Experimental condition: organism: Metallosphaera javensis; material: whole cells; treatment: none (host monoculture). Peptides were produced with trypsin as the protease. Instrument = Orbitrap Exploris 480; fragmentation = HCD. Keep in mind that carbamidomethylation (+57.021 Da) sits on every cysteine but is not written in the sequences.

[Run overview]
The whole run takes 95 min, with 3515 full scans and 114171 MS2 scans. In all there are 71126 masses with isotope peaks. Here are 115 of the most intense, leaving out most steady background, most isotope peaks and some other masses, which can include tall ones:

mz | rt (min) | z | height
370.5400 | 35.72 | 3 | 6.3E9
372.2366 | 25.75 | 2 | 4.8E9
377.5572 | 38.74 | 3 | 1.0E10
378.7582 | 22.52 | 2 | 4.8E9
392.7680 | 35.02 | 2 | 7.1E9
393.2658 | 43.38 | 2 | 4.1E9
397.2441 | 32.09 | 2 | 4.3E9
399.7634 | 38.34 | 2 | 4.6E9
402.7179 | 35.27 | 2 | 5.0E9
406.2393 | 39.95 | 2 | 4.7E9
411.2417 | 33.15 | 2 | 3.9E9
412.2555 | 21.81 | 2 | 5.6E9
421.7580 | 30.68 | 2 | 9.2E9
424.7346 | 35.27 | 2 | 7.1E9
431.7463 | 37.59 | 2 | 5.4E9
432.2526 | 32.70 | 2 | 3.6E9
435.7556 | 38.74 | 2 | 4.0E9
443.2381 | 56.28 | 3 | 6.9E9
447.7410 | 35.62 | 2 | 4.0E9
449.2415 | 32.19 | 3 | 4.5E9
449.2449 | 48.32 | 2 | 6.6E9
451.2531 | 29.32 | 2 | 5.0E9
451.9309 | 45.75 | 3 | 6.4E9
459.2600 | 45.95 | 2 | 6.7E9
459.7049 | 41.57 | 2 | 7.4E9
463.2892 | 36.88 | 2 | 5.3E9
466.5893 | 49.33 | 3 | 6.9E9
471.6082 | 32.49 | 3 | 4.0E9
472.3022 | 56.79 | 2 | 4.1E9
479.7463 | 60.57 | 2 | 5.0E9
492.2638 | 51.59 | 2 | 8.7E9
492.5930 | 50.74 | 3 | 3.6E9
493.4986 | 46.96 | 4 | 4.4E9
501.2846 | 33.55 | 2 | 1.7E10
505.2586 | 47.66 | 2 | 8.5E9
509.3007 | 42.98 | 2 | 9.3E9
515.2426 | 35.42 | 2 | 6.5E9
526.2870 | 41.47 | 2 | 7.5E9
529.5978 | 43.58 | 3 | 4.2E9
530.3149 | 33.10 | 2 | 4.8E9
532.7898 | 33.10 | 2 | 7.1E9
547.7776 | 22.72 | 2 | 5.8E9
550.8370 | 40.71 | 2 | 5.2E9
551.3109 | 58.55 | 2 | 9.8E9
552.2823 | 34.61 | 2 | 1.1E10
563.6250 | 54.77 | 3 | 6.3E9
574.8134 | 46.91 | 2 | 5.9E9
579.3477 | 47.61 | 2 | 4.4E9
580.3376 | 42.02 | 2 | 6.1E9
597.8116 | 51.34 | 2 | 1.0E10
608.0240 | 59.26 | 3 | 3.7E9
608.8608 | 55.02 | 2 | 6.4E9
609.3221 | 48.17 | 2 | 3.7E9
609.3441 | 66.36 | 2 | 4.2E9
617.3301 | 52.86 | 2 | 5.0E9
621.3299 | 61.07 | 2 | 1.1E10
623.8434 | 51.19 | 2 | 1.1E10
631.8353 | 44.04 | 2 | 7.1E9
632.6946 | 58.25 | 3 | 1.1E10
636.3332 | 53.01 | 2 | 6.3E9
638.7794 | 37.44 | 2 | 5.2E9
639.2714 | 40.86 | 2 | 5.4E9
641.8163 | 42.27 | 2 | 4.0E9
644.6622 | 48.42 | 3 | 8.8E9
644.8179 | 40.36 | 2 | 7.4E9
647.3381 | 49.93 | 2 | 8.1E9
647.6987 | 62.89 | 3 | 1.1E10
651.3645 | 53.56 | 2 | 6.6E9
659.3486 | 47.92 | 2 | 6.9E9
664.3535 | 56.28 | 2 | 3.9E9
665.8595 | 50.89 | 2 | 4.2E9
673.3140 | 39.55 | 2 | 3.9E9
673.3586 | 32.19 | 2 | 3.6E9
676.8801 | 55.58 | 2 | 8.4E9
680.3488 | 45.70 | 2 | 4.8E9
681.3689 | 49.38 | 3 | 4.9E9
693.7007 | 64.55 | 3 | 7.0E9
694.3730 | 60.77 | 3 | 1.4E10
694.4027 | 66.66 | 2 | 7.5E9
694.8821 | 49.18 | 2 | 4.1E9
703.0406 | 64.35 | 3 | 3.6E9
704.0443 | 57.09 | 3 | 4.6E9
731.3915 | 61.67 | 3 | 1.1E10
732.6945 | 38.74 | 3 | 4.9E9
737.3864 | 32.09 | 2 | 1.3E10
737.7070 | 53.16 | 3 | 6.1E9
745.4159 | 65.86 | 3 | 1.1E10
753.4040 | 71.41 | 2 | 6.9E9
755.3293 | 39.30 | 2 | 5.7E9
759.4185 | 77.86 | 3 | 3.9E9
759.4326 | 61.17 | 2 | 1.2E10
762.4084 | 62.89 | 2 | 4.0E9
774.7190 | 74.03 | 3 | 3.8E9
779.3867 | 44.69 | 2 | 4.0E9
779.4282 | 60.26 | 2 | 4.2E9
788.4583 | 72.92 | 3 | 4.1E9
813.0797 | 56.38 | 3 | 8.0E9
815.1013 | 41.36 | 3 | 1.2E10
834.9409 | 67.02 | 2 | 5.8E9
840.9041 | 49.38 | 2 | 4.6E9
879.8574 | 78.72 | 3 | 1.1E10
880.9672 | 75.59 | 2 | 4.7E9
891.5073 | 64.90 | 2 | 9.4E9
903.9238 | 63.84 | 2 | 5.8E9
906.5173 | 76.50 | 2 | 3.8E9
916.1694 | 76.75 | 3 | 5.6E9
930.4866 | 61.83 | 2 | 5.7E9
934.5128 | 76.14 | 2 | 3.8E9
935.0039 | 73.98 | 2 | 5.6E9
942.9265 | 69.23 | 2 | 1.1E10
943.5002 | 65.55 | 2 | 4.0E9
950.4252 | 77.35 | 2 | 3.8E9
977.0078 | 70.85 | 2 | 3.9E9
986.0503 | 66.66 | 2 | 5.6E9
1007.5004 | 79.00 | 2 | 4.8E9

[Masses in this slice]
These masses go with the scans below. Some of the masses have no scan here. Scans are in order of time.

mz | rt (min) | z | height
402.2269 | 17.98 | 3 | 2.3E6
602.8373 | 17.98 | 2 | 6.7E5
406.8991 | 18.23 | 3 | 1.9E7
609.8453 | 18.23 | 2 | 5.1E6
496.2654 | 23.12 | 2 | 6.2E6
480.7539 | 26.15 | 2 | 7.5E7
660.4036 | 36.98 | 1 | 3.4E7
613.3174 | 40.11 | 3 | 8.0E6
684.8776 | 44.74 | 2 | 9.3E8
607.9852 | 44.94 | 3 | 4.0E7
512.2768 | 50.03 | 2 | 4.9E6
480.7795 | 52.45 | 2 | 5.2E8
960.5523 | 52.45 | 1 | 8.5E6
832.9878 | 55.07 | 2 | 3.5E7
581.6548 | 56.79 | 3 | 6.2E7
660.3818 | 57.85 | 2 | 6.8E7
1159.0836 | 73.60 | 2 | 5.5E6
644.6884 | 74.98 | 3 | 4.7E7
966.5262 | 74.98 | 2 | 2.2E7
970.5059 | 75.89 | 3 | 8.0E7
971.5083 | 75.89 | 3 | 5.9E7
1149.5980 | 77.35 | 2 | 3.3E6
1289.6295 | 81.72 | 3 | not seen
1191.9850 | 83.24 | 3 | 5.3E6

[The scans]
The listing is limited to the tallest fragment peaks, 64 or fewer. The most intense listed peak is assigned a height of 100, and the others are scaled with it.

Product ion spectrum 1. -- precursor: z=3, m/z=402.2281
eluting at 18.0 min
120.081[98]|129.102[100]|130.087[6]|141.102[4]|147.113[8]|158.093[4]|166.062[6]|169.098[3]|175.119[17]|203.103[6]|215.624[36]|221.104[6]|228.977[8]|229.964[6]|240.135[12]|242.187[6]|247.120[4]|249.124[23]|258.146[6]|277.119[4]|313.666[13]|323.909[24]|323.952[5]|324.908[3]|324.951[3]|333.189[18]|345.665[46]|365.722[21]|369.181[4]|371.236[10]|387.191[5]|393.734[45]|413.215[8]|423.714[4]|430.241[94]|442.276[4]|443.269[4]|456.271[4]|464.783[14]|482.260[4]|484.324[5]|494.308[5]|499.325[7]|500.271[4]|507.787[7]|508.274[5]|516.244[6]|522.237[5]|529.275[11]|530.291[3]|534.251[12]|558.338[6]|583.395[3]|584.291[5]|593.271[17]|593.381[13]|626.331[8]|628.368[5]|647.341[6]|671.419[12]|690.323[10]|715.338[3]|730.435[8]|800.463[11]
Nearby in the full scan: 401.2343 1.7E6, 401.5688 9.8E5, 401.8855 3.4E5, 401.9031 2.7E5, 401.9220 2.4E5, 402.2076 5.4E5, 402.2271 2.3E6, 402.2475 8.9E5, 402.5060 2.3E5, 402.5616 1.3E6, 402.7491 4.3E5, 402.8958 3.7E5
Assignment: FEKELKPGTR (99%)
What each peak is:
y1 175.119
y3 333.189
y4 430.241
y4^2 215.624
y5 558.338
y6 671.419
y7 800.463
y8^2 464.783
b2 277.119
b4 534.251
b5 647.341
y1-NH3 158.093
y4-NH3 413.215
y8-NH3^2 456.271
b4-H2O 516.244
a2 249.124
internal-EK-H2O 240.135
internal-LK 242.187
internal-EK 258.146
internal-KELK 499.325
internal-EKEL 500.271
Imm-F 120.081

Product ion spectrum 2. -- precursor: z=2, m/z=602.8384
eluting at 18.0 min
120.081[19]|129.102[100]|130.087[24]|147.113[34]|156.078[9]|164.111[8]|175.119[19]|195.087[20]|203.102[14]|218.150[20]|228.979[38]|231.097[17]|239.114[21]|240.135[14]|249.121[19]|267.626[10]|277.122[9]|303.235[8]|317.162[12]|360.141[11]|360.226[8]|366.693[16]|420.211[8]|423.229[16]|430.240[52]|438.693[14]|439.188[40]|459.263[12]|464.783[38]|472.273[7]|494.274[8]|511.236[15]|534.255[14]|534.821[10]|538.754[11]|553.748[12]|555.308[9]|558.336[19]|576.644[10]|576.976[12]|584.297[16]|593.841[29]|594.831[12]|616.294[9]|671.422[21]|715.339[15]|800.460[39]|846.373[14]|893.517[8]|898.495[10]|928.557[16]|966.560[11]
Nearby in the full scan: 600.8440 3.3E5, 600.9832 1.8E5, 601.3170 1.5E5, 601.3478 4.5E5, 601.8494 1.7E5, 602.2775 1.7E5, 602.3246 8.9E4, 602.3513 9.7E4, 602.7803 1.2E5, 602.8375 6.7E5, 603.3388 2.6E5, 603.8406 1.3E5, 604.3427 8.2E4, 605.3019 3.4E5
Same neutral mass as scan 1, at another charge and at about the same time. Shared peaks include that scan's b2, b4, y1, y4, y5, y6, y7 and y8^2.
Assignment: FEKELKPGTR (99%)
What each peak is:
y1 175.119
y4 430.240
y5 558.336
y6 671.422
y7 800.460
y8 928.557
y8^2 464.783
b2 277.122
b4 534.255
a2 249.121
precursor-H2O^2 593.841
Imm-F 120.081

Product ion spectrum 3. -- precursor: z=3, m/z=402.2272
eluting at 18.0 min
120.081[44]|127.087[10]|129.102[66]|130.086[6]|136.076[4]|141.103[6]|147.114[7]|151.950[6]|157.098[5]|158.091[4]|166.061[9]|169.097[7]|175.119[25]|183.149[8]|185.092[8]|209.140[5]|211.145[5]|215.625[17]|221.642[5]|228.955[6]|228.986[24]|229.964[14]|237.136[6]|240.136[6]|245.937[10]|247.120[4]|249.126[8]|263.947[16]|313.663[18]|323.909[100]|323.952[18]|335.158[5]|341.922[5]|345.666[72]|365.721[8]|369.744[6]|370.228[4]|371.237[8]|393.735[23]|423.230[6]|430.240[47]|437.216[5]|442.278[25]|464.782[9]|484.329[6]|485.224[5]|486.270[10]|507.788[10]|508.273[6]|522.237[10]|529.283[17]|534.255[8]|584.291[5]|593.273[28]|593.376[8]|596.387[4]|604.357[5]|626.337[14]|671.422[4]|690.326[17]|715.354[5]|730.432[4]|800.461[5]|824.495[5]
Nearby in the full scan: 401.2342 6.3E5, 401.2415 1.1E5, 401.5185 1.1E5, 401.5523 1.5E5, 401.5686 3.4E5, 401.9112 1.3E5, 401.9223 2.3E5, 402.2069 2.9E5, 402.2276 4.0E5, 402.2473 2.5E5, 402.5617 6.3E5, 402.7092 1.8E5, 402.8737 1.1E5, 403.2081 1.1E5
The same neutral mass as scan 2, at another charge and at about the same time. The peaks in common include scan 2's b4, y1, y4, y6, y7 and y8^2.
Assignment: FEKELKPGTR (99%)
What each peak is:
y1 175.119
y4 430.240
y4^2 215.625
y6 671.422
y7 800.461
y8^2 464.782
b4 534.255
y1-NH3 158.091
a2 249.126
Imm-F 120.081

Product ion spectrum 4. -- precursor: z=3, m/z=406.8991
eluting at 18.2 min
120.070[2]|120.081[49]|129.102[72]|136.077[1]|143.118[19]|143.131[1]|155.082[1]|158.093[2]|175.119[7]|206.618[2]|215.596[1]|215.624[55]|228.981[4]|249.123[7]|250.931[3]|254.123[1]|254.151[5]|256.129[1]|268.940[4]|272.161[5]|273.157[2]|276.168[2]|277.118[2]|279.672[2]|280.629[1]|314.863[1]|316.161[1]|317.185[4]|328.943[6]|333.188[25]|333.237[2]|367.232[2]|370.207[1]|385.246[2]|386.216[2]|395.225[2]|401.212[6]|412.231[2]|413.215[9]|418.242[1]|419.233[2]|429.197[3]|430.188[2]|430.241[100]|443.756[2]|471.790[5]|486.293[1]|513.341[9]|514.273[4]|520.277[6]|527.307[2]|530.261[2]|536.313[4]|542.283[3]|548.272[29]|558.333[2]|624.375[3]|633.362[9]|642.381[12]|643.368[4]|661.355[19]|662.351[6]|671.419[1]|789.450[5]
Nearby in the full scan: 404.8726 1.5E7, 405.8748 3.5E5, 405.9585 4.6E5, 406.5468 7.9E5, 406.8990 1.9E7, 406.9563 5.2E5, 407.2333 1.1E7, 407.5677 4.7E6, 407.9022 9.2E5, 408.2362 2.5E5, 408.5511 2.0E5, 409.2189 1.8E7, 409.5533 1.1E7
Compared with scan 1, this peptide measures about 14.01 Da heavier. Shared peaks include that scan's b2, y1, y3, y4, y4^2, y5 and y6. Shifted by that mass, divided by the ion's charge: scan 1's b4 to 548.272, b5 to 661.355, y8^2 to 471.790.
Assignment: FEK(me)ELKPGTR (85%) or FEKE(me)LKPGTR (5%)
Same sequence; the site is what is uncertain.
What each peak is, taking the likeliest candidate:
y1 175.119
y2 276.168
y3 333.188
y4 430.241
y4^2 215.624
y5 558.333
y5^2 279.672
y6 671.419
y8^2 471.790
y8^3 314.863
y9^2 536.313
b2 277.118
b3 419.233
b4 548.272
b5 661.355
b6 789.450
b6^2 395.225
b7^2 443.756
y1-NH3 158.093
y3-NH3 316.161
y4-H2O 412.231
y4-NH3 413.215
y4-H2O^2 206.618
y9-H2O^2 527.307
b4-H2O 530.261
b9-NH3^2 514.273
a2 249.123
a4 520.277
a5 633.362
internal-PG 155.082
internal-EK(me)-H2O 254.151
internal-PGT 256.129
internal-EK(me) 272.161
internal-K(me)EL-H2O 367.232
internal-K(me)EL 385.246
internal-K(me)ELK 513.341
Imm-F 120.081

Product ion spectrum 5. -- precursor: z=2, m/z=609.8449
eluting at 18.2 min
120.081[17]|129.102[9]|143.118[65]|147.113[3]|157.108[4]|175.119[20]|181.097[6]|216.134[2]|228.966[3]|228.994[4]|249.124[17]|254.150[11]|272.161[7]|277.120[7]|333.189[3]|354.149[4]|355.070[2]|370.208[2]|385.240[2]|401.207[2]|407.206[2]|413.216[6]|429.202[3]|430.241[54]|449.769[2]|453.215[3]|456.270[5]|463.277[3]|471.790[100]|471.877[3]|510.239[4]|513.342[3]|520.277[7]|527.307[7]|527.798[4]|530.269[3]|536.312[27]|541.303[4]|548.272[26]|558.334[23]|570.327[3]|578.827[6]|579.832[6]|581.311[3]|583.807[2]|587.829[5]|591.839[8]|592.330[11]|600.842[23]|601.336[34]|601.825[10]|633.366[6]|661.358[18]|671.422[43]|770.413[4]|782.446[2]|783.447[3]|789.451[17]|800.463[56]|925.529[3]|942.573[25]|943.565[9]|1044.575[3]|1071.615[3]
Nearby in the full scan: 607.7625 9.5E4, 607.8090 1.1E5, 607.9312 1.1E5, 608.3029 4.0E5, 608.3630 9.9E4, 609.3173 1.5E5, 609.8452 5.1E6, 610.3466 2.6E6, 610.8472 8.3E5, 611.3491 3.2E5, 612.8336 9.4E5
The same neutral mass as scan 4, at another charge and at about the same time. Shared peaks include scan 4's b6, y1, y3, y4, y5, y6, y8^2 and y9^2.
Assignment: FEK(me)ELKPGTR (90%)
What each peak is:
y1 175.119
y3 333.189
y4 430.241
y5 558.334
y6 671.422
y7 800.463
y8 942.573
y8^2 471.790
y9 1071.615
y9^2 536.312
b2 277.120
b4 548.272
b5 661.358
b6 789.451
b9 1044.575
y1-H2O 157.108
y4-NH3 413.216
y7-H2O 782.446
y8-NH3^2 463.277
y9-H2O^2 527.307
y9-NH3^2 527.798
a2 249.124
a4 520.277
a5 633.366
precursor-H2O^2 600.842
precursor-NH3^2 601.336
internal-EK(me)-H2O 254.150
internal-EK(me) 272.161
internal-K(me)ELK 513.342
Imm-F 120.081

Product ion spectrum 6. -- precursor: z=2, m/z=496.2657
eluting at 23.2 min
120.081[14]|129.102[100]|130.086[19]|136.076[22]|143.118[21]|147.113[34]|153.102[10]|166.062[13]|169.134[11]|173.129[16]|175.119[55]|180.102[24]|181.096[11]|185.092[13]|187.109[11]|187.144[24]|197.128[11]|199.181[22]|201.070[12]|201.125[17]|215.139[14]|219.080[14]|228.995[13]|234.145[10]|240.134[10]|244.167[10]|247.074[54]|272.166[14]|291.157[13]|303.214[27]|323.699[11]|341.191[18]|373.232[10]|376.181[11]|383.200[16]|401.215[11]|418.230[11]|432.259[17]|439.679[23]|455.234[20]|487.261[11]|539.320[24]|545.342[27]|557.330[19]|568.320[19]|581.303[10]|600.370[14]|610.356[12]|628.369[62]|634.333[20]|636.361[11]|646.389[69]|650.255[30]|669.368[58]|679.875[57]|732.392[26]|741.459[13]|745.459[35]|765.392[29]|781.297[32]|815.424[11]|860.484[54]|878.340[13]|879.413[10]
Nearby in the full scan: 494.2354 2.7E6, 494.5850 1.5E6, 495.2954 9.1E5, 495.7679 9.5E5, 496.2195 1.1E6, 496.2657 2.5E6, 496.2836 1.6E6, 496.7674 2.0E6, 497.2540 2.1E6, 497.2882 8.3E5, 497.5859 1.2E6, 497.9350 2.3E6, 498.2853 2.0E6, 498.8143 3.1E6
Assignment: MDISSVLAR (50%)
What each peak is:
y1 175.119
y5 545.342
y7 745.459
y7^2 373.232
y8 860.484
b2 247.074
a2 219.080
precursor-H2O^2 487.261

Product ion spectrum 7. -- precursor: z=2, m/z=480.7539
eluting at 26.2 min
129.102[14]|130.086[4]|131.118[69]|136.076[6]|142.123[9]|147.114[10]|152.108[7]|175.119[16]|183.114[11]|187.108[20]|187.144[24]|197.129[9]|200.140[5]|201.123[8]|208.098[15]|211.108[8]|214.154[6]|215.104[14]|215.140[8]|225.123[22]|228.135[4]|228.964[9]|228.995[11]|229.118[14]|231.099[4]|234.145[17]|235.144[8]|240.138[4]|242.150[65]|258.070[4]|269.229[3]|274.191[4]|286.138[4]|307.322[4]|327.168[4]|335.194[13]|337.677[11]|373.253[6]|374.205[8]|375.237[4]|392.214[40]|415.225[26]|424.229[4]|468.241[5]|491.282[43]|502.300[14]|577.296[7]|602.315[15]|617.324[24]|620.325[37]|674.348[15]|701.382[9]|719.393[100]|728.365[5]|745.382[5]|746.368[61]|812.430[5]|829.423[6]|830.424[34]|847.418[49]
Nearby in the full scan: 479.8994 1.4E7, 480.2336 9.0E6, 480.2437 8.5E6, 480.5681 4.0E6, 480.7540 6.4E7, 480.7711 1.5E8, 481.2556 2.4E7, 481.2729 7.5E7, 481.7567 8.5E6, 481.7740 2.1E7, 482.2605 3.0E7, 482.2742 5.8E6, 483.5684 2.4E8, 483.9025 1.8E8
Assignment: LTEDEVVR (99%)
What each peak is:
y1 175.119
y2 274.191
y3 373.253
y4 502.300
y5 617.324
y6 746.368
y7 847.418
b2 215.140
y6-H2O 728.365
b2-H2O 197.129
a2 187.144

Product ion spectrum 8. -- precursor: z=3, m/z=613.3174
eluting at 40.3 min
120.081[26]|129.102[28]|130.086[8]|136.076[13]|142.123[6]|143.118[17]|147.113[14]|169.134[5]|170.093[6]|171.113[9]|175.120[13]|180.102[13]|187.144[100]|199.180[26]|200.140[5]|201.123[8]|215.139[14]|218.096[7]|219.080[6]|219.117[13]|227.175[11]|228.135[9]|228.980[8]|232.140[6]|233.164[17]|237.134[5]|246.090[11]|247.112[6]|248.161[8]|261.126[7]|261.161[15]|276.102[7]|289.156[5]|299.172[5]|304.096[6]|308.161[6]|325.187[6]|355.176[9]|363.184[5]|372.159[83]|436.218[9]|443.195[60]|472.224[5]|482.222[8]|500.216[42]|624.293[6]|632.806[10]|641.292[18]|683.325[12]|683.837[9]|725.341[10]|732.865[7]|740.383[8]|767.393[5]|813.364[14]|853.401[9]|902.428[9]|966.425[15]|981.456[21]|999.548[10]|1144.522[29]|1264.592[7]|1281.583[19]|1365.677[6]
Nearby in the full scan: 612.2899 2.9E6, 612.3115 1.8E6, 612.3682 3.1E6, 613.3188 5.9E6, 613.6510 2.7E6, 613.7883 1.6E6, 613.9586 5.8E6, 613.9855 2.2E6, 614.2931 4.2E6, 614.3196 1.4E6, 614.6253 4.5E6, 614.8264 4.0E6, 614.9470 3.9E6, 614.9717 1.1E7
Assignment: ILM(ox)VTSSGGHVYDLTTK (90%)
What each peak is:
y1 147.113
y2 248.161
y6 740.383
y12 1264.592
y12^2 632.806
y13 1365.677
y13^2 683.325
y14^2 732.865
b2 227.175
y1-H2O 129.102
y1-NH3 130.086
y12-NH3^2 624.293
a2 199.180
Imm-Y 136.076
Likely also present: TINMVHYQQTNFMGR (3+, m/z 613.96): y1 175.120, b2 215.139, y2 232.140, y3 363.184, y6 725.341, y7 853.401, y8 981.456, y9 1144.522, y10 1281.583

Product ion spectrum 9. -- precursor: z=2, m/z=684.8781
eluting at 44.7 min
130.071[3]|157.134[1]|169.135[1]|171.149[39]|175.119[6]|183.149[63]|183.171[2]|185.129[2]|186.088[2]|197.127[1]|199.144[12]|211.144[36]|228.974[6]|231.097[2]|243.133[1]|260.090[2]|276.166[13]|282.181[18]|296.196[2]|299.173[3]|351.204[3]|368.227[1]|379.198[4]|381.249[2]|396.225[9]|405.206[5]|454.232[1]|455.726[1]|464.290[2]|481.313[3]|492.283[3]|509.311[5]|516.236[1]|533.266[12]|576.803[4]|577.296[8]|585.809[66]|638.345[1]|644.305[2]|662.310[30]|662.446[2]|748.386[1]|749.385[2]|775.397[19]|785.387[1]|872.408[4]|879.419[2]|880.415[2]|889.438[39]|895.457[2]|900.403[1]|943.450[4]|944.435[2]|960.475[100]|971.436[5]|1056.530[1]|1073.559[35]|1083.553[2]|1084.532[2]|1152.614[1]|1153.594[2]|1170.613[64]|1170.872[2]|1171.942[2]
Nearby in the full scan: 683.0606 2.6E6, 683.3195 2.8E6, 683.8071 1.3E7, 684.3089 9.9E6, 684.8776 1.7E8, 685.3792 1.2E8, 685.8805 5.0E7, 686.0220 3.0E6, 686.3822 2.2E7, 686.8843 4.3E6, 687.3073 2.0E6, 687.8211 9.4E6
Assignment: VVPLANLEQETR (99%)
What each peak is:
y1 175.119
y2 276.166
y3 405.206
y4 533.266
y5 662.310
y6 775.397
y7 889.438
y8 960.475
y9 1073.559
y10 1170.613
y10^2 585.809
b2 199.144
b3 296.196
y4-NH3 516.236
y5-H2O 644.305
y6-H2O^2 379.198
y7-NH3 872.408
y8-NH3 943.450
y9-NH3 1056.530
y10-NH3 1153.594
y10-H2O^2 576.803
y10-NH3^2 577.296
a2 171.149
internal-LA-CO 157.134
internal-VP-CO 169.135
internal-PL-CO 183.149
internal-LA 185.129
internal-AN 186.088
internal-VP 197.127
internal-PL 211.144
internal-ET 231.097
internal-LE 243.133
internal-PLA 282.181
internal-LAN 299.173
internal-VPLA 381.249
internal-PLAN 396.225
internal-PLANL 509.311

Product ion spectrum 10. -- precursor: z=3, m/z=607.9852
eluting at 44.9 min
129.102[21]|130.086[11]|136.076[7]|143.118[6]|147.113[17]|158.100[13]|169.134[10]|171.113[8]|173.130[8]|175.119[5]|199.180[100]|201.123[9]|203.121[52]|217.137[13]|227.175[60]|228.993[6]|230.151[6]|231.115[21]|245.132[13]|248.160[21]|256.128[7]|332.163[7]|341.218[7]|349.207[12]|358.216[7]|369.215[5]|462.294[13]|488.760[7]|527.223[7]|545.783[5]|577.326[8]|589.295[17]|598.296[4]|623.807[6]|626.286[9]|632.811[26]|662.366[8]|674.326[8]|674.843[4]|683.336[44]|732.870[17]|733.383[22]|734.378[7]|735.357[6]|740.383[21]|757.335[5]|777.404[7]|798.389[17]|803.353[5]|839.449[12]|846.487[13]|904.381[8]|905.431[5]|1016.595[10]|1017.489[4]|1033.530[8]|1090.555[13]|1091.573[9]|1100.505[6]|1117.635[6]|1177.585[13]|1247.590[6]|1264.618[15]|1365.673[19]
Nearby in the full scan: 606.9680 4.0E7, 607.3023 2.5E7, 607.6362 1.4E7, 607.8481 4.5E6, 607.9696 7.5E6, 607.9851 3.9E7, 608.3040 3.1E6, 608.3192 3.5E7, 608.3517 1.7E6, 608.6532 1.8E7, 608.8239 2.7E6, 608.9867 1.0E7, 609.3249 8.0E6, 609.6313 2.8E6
Against scan 8, this peptide measures about 16.00 Da lighter. Shared peaks include that scan's y1, y2, y6, y12, y12^2, y13, y13^2 and y14^2.
Assignment: ILMVTSSGGHVYDLTTK (99%)
What each peak is:
y1 147.113
y2 248.160
y3 349.207
y4 462.294
y5 577.326
y6 740.383
y7 839.449
y8^2 488.760
y9 1033.530
y10 1090.555
y10^2 545.783
y11 1177.585
y11^2 589.295
y12 1264.618
y12^2 632.811
y13 1365.673
y13^2 683.336
y14^2 732.870
y15^2 798.389
b2 227.175
b3 358.216
y1-H2O 129.102
y1-NH3 130.086
y2-H2O 230.151
y12-NH3 1247.590
y12-H2O^2 623.807
y13-H2O^2 674.326
a2 199.180
internal-VT-CO 173.130
internal-VT 201.123
internal-MV-CO 203.121
internal-LM-CO 217.137
internal-MV 231.115
internal-LM 245.132
internal-MVT 332.163
Imm-Y 136.076

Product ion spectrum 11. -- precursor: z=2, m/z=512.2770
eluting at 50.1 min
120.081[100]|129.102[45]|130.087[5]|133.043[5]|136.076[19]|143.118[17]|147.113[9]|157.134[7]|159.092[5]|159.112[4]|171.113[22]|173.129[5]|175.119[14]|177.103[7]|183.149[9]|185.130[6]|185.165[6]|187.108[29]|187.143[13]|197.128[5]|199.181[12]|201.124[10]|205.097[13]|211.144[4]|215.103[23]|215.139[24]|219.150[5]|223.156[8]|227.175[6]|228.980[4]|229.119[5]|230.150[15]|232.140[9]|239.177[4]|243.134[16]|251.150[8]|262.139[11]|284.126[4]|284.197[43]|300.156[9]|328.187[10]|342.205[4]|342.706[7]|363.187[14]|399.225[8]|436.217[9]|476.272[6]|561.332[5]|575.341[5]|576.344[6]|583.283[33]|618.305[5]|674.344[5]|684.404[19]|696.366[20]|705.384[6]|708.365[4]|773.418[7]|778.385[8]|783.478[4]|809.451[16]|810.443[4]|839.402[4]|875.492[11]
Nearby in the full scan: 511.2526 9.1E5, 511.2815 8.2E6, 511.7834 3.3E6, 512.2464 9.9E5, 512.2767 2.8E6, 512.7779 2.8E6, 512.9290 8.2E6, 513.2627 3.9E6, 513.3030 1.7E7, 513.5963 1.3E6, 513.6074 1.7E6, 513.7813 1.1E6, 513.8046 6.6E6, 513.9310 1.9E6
Assignment: DVLIFSSSR (80%)
What each peak is:
y1 175.119
y4 436.217
y5 583.283
y6 696.366
y7 809.451
b2 215.103
b3 328.187
a2 187.108
Imm-F 120.081

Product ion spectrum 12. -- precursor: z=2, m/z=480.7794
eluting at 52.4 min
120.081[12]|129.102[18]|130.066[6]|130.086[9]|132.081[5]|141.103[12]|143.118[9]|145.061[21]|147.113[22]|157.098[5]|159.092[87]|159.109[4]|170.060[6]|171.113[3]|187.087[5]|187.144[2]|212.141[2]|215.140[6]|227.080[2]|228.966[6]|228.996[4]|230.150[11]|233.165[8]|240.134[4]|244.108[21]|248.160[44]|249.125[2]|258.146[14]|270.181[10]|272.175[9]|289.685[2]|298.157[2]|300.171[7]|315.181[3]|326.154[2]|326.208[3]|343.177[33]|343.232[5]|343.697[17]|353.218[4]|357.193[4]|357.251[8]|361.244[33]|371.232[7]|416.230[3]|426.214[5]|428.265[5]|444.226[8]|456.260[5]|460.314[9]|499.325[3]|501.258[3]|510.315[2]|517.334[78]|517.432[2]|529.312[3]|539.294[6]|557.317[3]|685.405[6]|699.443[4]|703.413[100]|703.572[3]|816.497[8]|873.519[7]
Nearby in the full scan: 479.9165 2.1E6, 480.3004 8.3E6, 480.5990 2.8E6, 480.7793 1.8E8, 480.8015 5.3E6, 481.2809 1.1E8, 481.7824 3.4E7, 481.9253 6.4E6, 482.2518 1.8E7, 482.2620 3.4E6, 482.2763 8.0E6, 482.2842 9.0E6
Assignment: SGLWGVLTK (99%)
What each peak is:
y1 147.113
y2 248.160
y3 361.244
y4 460.314
y5 517.334
y6 703.413
y7 816.497
y8 873.519
b2 145.061
b3 258.146
b4 444.226
y1-H2O 129.102
y1-NH3 130.086
y3-H2O 343.232
y5-H2O 499.325
y6-H2O 685.405
y6-NH3^2 343.697
b3-H2O 240.134
b4-H2O 426.214
a3 230.150
a4 416.230
internal-GL-CO 143.118
internal-GV 157.098
internal-GL 171.113
internal-LT-CO 187.144
internal-LT 215.140
internal-WG 244.108
internal-GVL 270.181
internal-LW-CO 272.175
internal-LW 300.171
internal-WGV 343.177
internal-GLW 357.193
internal-GVLT 371.232
internal-LWGV 456.260
Imm-W 159.092

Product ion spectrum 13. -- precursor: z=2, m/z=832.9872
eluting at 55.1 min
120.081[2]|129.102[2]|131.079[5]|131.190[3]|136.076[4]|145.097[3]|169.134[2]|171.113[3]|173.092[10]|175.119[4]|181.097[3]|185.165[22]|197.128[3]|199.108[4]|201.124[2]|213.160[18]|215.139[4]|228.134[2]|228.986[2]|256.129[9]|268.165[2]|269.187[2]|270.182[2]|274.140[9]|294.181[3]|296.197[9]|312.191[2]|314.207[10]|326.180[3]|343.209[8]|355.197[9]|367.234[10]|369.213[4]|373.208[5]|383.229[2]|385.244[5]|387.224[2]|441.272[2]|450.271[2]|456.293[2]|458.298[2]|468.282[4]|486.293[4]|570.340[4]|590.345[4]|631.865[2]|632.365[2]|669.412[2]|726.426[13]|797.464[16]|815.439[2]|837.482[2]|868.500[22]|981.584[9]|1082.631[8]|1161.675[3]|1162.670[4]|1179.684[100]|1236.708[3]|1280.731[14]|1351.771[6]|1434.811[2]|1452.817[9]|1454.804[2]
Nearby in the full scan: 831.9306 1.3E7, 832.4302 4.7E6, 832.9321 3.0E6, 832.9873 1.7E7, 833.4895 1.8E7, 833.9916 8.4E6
Assignment: VITATPTLAAGVNLPAR (99%)
What each peak is:
y1 175.119
y3 343.209
y4 456.293
y5 570.340
y7 726.426
y10 981.584
y11 1082.631
y12 1179.684
y12^2 590.345
y13 1280.731
y14 1351.771
y15 1452.817
b2 213.160
b3 314.207
b4 385.244
b5 486.293
y3-NH3 326.180
y12-H2O 1161.675
y13-H2O^2 631.865
y15-H2O 1434.811
b3-H2O 296.197
b4-H2O 367.234
b5-H2O 468.282
a2 185.165
a5 458.298
internal-TA-CO 145.097
internal-TP-CO 171.113
internal-TA 173.092
internal-TP-H2O 181.097
internal-IT-H2O 197.128
internal-TP 199.108
internal-IT 215.139
internal-NL 228.134
internal-TAT-H2O 256.129
internal-TAT 274.140
internal-PTL-H2O 294.181
internal-PTL 312.191
internal-PTLA 383.229
internal-ITAT 387.224
y13-H2O^2+i 632.365
y12-H2O+i 1162.670

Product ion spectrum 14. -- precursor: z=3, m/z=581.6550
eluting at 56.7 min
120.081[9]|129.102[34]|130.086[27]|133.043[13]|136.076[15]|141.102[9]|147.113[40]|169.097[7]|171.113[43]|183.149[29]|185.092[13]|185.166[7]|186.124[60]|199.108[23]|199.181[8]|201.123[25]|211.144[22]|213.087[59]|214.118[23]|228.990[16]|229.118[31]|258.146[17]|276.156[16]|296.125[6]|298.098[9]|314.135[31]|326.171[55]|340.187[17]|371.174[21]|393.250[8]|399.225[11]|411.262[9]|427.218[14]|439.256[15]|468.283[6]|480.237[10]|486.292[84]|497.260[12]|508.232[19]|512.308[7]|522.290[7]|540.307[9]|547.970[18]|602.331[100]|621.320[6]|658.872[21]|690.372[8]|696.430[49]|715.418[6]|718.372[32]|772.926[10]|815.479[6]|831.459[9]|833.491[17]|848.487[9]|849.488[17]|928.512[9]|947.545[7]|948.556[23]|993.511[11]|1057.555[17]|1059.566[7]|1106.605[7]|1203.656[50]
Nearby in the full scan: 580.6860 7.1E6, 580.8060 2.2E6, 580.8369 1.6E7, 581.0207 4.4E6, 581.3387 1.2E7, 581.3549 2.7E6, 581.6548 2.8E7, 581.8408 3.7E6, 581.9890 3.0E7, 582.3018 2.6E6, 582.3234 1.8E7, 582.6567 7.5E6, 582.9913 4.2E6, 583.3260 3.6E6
Assignment: TPDLLPLCHPIPLEK (99%)
What each peak is:
y1 147.113
y2 276.156
y4 486.292
y6 696.430
y7 833.491
y8 993.511
y8^2 497.260
y9 1106.605
y10 1203.656
y10^2 602.331
y11^2 658.872
y12^2 715.418
y13^2 772.926
y14^3 547.970
b2 199.108
b3 314.135
b4 427.218
b5 540.307
y1-H2O 129.102
y1-NH3 130.086
y2-H2O 258.146
y4-H2O 468.283
y7-H2O 815.479
b3-H2O 296.125
b5-H2O 522.290
a2 171.113
a4 399.225
a5 512.308
internal-LP-CO 183.149
internal-PD-CO 185.092
internal-DL-CO 201.123
internal-LP 211.144
internal-PD 213.087
internal-DL 229.118
internal-CH 298.098
internal-PDL 326.171
internal-PLE 340.187
internal-PLC 371.174
internal-PDLL 439.256
internal-PLCH 508.232
internal-PLCHPI 718.372
Imm-C(cam) 133.043

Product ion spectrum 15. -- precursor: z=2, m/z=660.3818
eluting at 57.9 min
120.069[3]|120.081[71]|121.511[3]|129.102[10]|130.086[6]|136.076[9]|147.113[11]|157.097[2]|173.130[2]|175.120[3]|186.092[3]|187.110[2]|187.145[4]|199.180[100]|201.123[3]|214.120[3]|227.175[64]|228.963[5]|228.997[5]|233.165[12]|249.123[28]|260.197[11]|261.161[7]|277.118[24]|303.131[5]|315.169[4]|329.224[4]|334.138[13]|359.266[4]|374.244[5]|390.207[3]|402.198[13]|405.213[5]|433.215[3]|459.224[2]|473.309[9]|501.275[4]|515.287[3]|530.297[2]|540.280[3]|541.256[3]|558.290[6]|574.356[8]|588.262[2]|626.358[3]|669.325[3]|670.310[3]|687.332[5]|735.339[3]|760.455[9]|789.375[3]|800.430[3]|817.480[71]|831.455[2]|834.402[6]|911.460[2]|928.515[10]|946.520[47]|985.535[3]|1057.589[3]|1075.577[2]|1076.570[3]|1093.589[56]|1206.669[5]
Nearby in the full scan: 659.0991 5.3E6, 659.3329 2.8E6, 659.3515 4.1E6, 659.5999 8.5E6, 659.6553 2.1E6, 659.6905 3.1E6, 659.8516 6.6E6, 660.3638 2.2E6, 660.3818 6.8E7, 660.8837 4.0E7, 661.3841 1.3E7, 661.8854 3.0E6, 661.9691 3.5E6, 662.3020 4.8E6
Assignment: LLFEGVSTNVIK (99%)
What each peak is:
y1 147.113
y2 260.197
y3 359.266
y4 473.309
y5 574.356
y7 760.455
y8 817.480
y9 946.520
y10 1093.589
y11 1206.669
b2 227.175
b3 374.244
y1-H2O 129.102
y1-NH3 130.086
y9-H2O 928.515
y10-H2O 1075.577
y10-NH3 1076.570
a2 199.180
internal-GV 157.097
internal-VS 187.110
internal-NV 214.120
internal-LF-CO 233.165
internal-FE-CO 249.123
internal-LF 261.161
internal-FE 277.118
internal-STN 303.131
internal-TNV 315.169
internal-FEG 334.138
internal-VSTN 402.198
Imm-F 120.081

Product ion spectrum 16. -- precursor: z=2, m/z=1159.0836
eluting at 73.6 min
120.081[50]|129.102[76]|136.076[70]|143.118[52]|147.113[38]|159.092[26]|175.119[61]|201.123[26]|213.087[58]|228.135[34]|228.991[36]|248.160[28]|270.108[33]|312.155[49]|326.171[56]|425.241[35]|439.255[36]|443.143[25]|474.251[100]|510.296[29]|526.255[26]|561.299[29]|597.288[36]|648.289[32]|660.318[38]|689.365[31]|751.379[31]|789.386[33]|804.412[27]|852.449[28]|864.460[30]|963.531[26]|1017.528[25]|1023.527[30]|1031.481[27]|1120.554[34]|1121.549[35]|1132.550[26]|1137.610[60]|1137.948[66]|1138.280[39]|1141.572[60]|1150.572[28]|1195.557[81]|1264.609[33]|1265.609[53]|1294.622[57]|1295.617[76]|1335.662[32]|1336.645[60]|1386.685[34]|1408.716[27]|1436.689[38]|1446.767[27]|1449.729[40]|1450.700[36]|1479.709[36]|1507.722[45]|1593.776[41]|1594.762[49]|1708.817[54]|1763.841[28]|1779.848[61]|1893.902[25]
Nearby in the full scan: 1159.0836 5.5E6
Assignment: VPDILANSGGVVGSYVEWANNR (99%)
What each peak is:
y1 175.119
y4 474.251
y5 660.318
y10 1195.557
y11 1294.622
y13 1450.700
y14 1507.722
y15 1594.762
y16 1708.817
y17 1779.848
b3 312.155
b4 425.241
b11 1023.527
y15-NH3^2 789.386
precursor-NH3^2 1150.572
internal-PDI 326.171
internal-PDIL 439.255
internal-PDILA 510.296
Imm-Y 136.076
Imm-W 159.092
y11+i 1295.617

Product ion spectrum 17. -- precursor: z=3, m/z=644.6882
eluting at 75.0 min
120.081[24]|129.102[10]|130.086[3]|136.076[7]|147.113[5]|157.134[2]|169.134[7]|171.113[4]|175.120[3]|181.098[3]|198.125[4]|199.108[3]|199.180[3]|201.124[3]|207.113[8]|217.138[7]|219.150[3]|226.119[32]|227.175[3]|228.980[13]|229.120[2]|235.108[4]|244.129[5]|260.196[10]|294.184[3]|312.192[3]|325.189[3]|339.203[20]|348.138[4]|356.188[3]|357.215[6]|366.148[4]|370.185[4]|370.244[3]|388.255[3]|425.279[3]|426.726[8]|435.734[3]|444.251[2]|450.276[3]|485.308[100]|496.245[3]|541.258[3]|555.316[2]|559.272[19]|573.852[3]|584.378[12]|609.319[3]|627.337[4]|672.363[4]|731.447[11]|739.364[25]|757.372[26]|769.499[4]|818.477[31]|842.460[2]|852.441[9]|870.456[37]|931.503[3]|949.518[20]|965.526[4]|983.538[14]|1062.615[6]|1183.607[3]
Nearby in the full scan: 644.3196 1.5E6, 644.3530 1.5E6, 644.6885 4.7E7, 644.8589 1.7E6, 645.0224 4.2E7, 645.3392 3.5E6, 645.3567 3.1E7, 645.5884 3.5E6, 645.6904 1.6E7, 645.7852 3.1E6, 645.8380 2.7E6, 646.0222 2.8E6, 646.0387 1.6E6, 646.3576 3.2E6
Assignment: DKLSDPTILMSFVPQIK (99%)
What each peak is:
y1 147.113
y2 260.196
y3 388.255
y4 485.308
y5 584.378
y6 731.447
y7 818.477
y8 949.518
y9 1062.615
b2 244.129
b3 357.215
b4 444.251
b5 559.272
b7 757.372
b8 870.456
b8^2 435.734
b9 983.538
y1-H2O 129.102
y1-NH3 130.086
y3-H2O 370.244
y8-H2O 931.503
b2-H2O 226.119
b3-H2O 339.203
b5-H2O 541.258
b7-H2O 739.364
b7-H2O^2 370.185
b8-H2O 852.441
b8-H2O^2 426.726
b9-H2O 965.526
b11-H2O 1183.607
a8 842.460
internal-PT-CO 171.113
internal-PT-H2O 181.098
internal-PT 199.108
internal-IL-CO 199.180
internal-LS 201.124
internal-SF-CO 207.113
internal-IL 227.175
internal-SF 235.108
internal-PTI-H2O 294.184
internal-PTI 312.192
internal-VPQ 325.189
internal-MSF-H2O 348.138
internal-MSF 366.148
internal-PTIL 425.279
Imm-F 120.081

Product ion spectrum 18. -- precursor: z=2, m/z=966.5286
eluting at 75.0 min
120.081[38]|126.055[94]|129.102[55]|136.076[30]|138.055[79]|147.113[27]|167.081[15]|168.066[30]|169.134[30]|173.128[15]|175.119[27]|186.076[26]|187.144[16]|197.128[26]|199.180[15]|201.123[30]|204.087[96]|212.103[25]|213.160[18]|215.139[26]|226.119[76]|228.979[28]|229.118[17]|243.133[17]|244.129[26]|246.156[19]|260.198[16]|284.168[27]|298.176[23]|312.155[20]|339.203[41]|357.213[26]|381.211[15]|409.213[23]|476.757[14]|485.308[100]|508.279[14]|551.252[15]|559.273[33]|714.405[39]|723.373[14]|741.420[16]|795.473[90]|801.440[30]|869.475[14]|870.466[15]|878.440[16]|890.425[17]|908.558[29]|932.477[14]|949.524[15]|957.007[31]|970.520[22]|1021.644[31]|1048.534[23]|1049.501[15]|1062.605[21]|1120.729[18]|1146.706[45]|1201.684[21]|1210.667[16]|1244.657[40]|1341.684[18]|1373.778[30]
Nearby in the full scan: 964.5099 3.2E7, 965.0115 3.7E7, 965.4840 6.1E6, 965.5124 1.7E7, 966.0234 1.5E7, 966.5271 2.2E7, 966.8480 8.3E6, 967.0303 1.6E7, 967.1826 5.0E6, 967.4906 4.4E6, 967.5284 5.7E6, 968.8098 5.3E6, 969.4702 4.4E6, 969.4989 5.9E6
Same neutral mass as scan 17, in a different charge state and at about the same time. The peaks in common include scan 17's b3, b5, b8, y1, y2, y4, y8 and y9.
Assignment: DKLSDPTILMSFVPQIK (99%)
What each peak is:
y1 147.113
y2 260.198
y4 485.308
y8 949.524
y9 1062.605
y12 1373.778
b2 244.129
b3 357.213
b5 559.273
b8 870.466
y1-H2O 129.102
b2-H2O 226.119
b3-H2O 339.203
Imm-F 120.081

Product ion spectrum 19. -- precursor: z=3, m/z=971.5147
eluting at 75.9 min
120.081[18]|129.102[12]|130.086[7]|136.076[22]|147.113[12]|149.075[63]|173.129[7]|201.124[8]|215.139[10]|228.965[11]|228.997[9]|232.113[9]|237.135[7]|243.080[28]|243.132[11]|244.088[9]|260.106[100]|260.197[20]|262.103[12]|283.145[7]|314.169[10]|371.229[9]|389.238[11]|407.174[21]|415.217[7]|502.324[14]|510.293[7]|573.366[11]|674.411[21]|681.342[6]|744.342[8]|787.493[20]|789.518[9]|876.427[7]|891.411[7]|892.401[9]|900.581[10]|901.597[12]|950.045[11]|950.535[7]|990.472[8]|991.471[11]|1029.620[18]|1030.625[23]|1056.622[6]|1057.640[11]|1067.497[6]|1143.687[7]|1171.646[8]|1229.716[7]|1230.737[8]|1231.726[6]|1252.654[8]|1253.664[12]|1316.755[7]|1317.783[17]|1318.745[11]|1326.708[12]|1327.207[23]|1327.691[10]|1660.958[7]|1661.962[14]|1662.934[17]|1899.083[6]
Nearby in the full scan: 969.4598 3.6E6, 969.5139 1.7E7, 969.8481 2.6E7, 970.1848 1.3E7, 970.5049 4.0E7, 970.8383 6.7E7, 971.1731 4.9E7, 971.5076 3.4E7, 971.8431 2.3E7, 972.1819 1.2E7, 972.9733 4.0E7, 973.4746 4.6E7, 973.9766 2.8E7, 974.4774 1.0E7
Assignment: MQFYDQSIHVGSSLSSIEILTALELK picked at isotope +3 (85%)
What each peak is:
y1 147.113
y2 260.197
y3 389.238
y4 502.324
y5 573.366
y6 674.411
y7 787.493
y8 900.581
y9 1029.620
y11 1229.716
y12 1316.755
y16 1660.958
b2 260.106
b3 407.174
y1-H2O 129.102
y1-NH3 130.086
y3-H2O 371.229
b2-NH3 243.080
a2 232.113
internal-SI-CO 173.129
internal-SI 201.124
internal-LT 215.139
internal-HV 237.135
internal-IE 243.132
internal-ALE 314.169
internal-TALE 415.217
Imm-F 120.081
Imm-Y 136.076
y9+i 1030.625
y16+i 1661.962

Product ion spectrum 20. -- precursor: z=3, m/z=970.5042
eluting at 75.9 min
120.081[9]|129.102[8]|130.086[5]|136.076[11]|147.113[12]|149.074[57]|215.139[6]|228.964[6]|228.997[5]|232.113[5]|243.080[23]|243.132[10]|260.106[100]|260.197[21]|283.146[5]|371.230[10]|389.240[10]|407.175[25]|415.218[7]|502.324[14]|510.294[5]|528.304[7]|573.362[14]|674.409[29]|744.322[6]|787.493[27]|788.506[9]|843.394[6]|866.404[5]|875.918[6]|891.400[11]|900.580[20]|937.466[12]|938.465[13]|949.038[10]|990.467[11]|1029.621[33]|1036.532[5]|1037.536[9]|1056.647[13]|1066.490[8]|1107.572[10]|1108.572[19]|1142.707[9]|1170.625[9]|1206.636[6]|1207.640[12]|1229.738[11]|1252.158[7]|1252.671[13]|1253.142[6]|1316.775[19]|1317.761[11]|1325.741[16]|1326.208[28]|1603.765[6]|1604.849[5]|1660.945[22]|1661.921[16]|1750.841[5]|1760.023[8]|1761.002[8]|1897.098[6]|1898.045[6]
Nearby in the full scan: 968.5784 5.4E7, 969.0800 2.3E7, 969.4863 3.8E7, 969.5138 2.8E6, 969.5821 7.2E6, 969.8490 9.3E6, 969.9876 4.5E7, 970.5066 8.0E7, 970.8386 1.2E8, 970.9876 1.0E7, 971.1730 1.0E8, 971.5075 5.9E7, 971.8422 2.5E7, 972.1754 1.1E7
Assignment: MQFYDQSIHVGSSLSSIEILTALELK (99%)
What each peak is:
y1 147.113
y2 260.197
y3 389.240
y4 502.324
y5 573.362
y6 674.409
y7 787.493
y8 900.580
y9 1029.621
y10 1142.707
y11 1229.738
y12 1316.775
y16 1660.945
y17 1760.023
y18^2 949.038
b2 260.106
b3 407.175
y1-H2O 129.102
y1-NH3 130.086
y3-H2O 371.230
b2-NH3 243.080
a2 232.113
internal-LT 215.139
internal-IE 243.132
internal-TALE 415.218
Imm-F 120.081
Imm-Y 136.076

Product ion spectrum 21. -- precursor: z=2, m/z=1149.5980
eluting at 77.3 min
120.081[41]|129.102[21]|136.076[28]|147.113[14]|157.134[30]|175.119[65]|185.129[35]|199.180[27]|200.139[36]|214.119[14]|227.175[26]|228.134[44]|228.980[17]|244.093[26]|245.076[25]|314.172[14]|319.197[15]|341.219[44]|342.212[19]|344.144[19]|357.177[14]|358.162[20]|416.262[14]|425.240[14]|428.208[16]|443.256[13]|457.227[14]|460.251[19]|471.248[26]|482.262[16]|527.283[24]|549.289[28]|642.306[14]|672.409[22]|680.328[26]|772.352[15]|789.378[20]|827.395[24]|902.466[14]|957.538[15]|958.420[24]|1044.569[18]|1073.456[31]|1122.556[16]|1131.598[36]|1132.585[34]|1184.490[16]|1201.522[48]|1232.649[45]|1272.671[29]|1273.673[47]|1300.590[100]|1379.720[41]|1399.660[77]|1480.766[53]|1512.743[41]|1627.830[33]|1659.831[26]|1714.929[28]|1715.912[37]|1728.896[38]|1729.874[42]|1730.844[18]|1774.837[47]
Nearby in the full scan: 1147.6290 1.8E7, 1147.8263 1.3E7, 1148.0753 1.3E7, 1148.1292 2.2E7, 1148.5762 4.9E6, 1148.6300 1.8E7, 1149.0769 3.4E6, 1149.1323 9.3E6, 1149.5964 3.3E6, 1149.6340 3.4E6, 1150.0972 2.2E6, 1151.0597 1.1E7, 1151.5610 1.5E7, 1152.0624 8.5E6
Assignment: unknown

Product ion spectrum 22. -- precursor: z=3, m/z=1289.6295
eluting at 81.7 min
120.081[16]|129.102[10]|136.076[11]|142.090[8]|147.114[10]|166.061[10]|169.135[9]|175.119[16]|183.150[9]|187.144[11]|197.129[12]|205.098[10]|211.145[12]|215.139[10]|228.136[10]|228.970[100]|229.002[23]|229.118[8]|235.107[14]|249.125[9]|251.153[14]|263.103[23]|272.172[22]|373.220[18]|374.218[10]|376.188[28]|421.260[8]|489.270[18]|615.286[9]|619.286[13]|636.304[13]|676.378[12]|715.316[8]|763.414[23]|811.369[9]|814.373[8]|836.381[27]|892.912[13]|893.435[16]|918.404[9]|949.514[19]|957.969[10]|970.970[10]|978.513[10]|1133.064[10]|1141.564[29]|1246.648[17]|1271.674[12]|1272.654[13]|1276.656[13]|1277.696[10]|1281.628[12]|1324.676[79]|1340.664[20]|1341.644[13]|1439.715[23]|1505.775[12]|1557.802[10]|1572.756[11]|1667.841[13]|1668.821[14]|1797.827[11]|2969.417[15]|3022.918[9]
Assignment: no peptide assigned

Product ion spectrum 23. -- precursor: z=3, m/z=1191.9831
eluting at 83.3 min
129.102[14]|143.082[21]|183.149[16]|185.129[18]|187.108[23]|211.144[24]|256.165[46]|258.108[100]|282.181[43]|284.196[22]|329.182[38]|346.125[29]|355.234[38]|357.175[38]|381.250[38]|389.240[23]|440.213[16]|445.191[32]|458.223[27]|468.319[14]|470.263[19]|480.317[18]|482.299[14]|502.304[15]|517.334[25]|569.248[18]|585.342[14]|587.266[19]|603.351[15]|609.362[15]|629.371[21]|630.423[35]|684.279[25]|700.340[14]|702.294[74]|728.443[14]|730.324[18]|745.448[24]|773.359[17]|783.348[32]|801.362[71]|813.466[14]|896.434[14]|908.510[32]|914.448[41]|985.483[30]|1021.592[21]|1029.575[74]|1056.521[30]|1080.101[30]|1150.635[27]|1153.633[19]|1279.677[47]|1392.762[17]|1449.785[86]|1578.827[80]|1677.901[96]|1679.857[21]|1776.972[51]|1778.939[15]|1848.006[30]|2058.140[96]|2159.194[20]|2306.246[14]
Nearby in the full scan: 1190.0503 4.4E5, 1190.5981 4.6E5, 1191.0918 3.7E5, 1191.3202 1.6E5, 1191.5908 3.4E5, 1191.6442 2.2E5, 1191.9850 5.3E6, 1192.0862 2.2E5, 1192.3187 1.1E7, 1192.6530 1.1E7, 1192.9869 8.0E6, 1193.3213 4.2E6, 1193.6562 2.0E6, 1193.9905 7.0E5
Assignment: AADVTEDVIAALVFTPLAVVEGIEELYDLKLEK (99%)
What each peak is:
y3 389.240
y4 517.334
y5 630.423
y6 745.448
y7 908.510
y8 1021.592
y9 1150.635
y10 1279.677
y11 1392.762
y12 1449.785
y13 1578.827
y14 1677.901
y15 1776.972
y16 1848.006
y18 2058.140
y18^2 1029.575
y19 2159.194
y19^2 1080.101
y20 2306.246
y20^2 1153.633
b2 143.082
b3 258.108
b4 357.175
b5 458.223
b6 587.266
b7 702.294
b8 801.362
b9 914.448
b10 985.483
b11 1056.521
y1-H2O 129.102
b5-H2O 440.213
b7-H2O 684.279
b8-H2O 783.348
b9-H2O 896.434
a4 329.182
internal-PL-CO 183.149
internal-IA 185.129
internal-PL 211.144
internal-IAA 256.165
internal-PLA 282.181
internal-VIA 284.196
internal-TED 346.125
internal-VIAA 355.234
internal-PLAV 381.250
internal-DVTE 445.191
internal-PLAVV 480.317
internal-PLAVVE 609.362

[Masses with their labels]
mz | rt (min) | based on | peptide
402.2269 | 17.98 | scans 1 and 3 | FEKELKPGTR
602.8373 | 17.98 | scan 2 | FEKELKPGTR
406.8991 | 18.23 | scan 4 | FEK(me)ELKPGTR (site uncertain)
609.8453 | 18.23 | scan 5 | FEK(me)ELKPGTR
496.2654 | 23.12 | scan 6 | MDISSVLAR (uncertain)
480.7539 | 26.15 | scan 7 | LTEDEVVR
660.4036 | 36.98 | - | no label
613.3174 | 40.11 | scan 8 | ILM(ox)VTSSGGHVYDLTTK
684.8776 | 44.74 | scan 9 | VVPLANLEQETR
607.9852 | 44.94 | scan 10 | ILMVTSSGGHVYDLTTK
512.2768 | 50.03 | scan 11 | DVLIFSSSR (uncertain)
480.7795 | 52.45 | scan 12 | SGLWGVLTK
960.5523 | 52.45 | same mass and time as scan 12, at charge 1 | SGLWGVLTK
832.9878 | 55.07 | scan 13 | VITATPTLAAGVNLPAR
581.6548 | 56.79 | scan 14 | TPDLLPLCHPIPLEK
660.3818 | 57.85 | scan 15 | LLFEGVSTNVIK
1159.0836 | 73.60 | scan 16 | VPDILANSGGVVGSYVEWANNR
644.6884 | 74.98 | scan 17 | DKLSDPTILMSFVPQIK
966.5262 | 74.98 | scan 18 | DKLSDPTILMSFVPQIK
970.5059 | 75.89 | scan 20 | MQFYDQSIHVGSSLSSIEILTALELK
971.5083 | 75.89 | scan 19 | MQFYDQSIHVGSSLSSIEILTALELK picked at isotope +3
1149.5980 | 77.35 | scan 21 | no label
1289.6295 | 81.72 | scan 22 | no label
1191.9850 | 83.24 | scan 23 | AADVTEDVIAALVFTPLAVVEGIEELYDLKLEK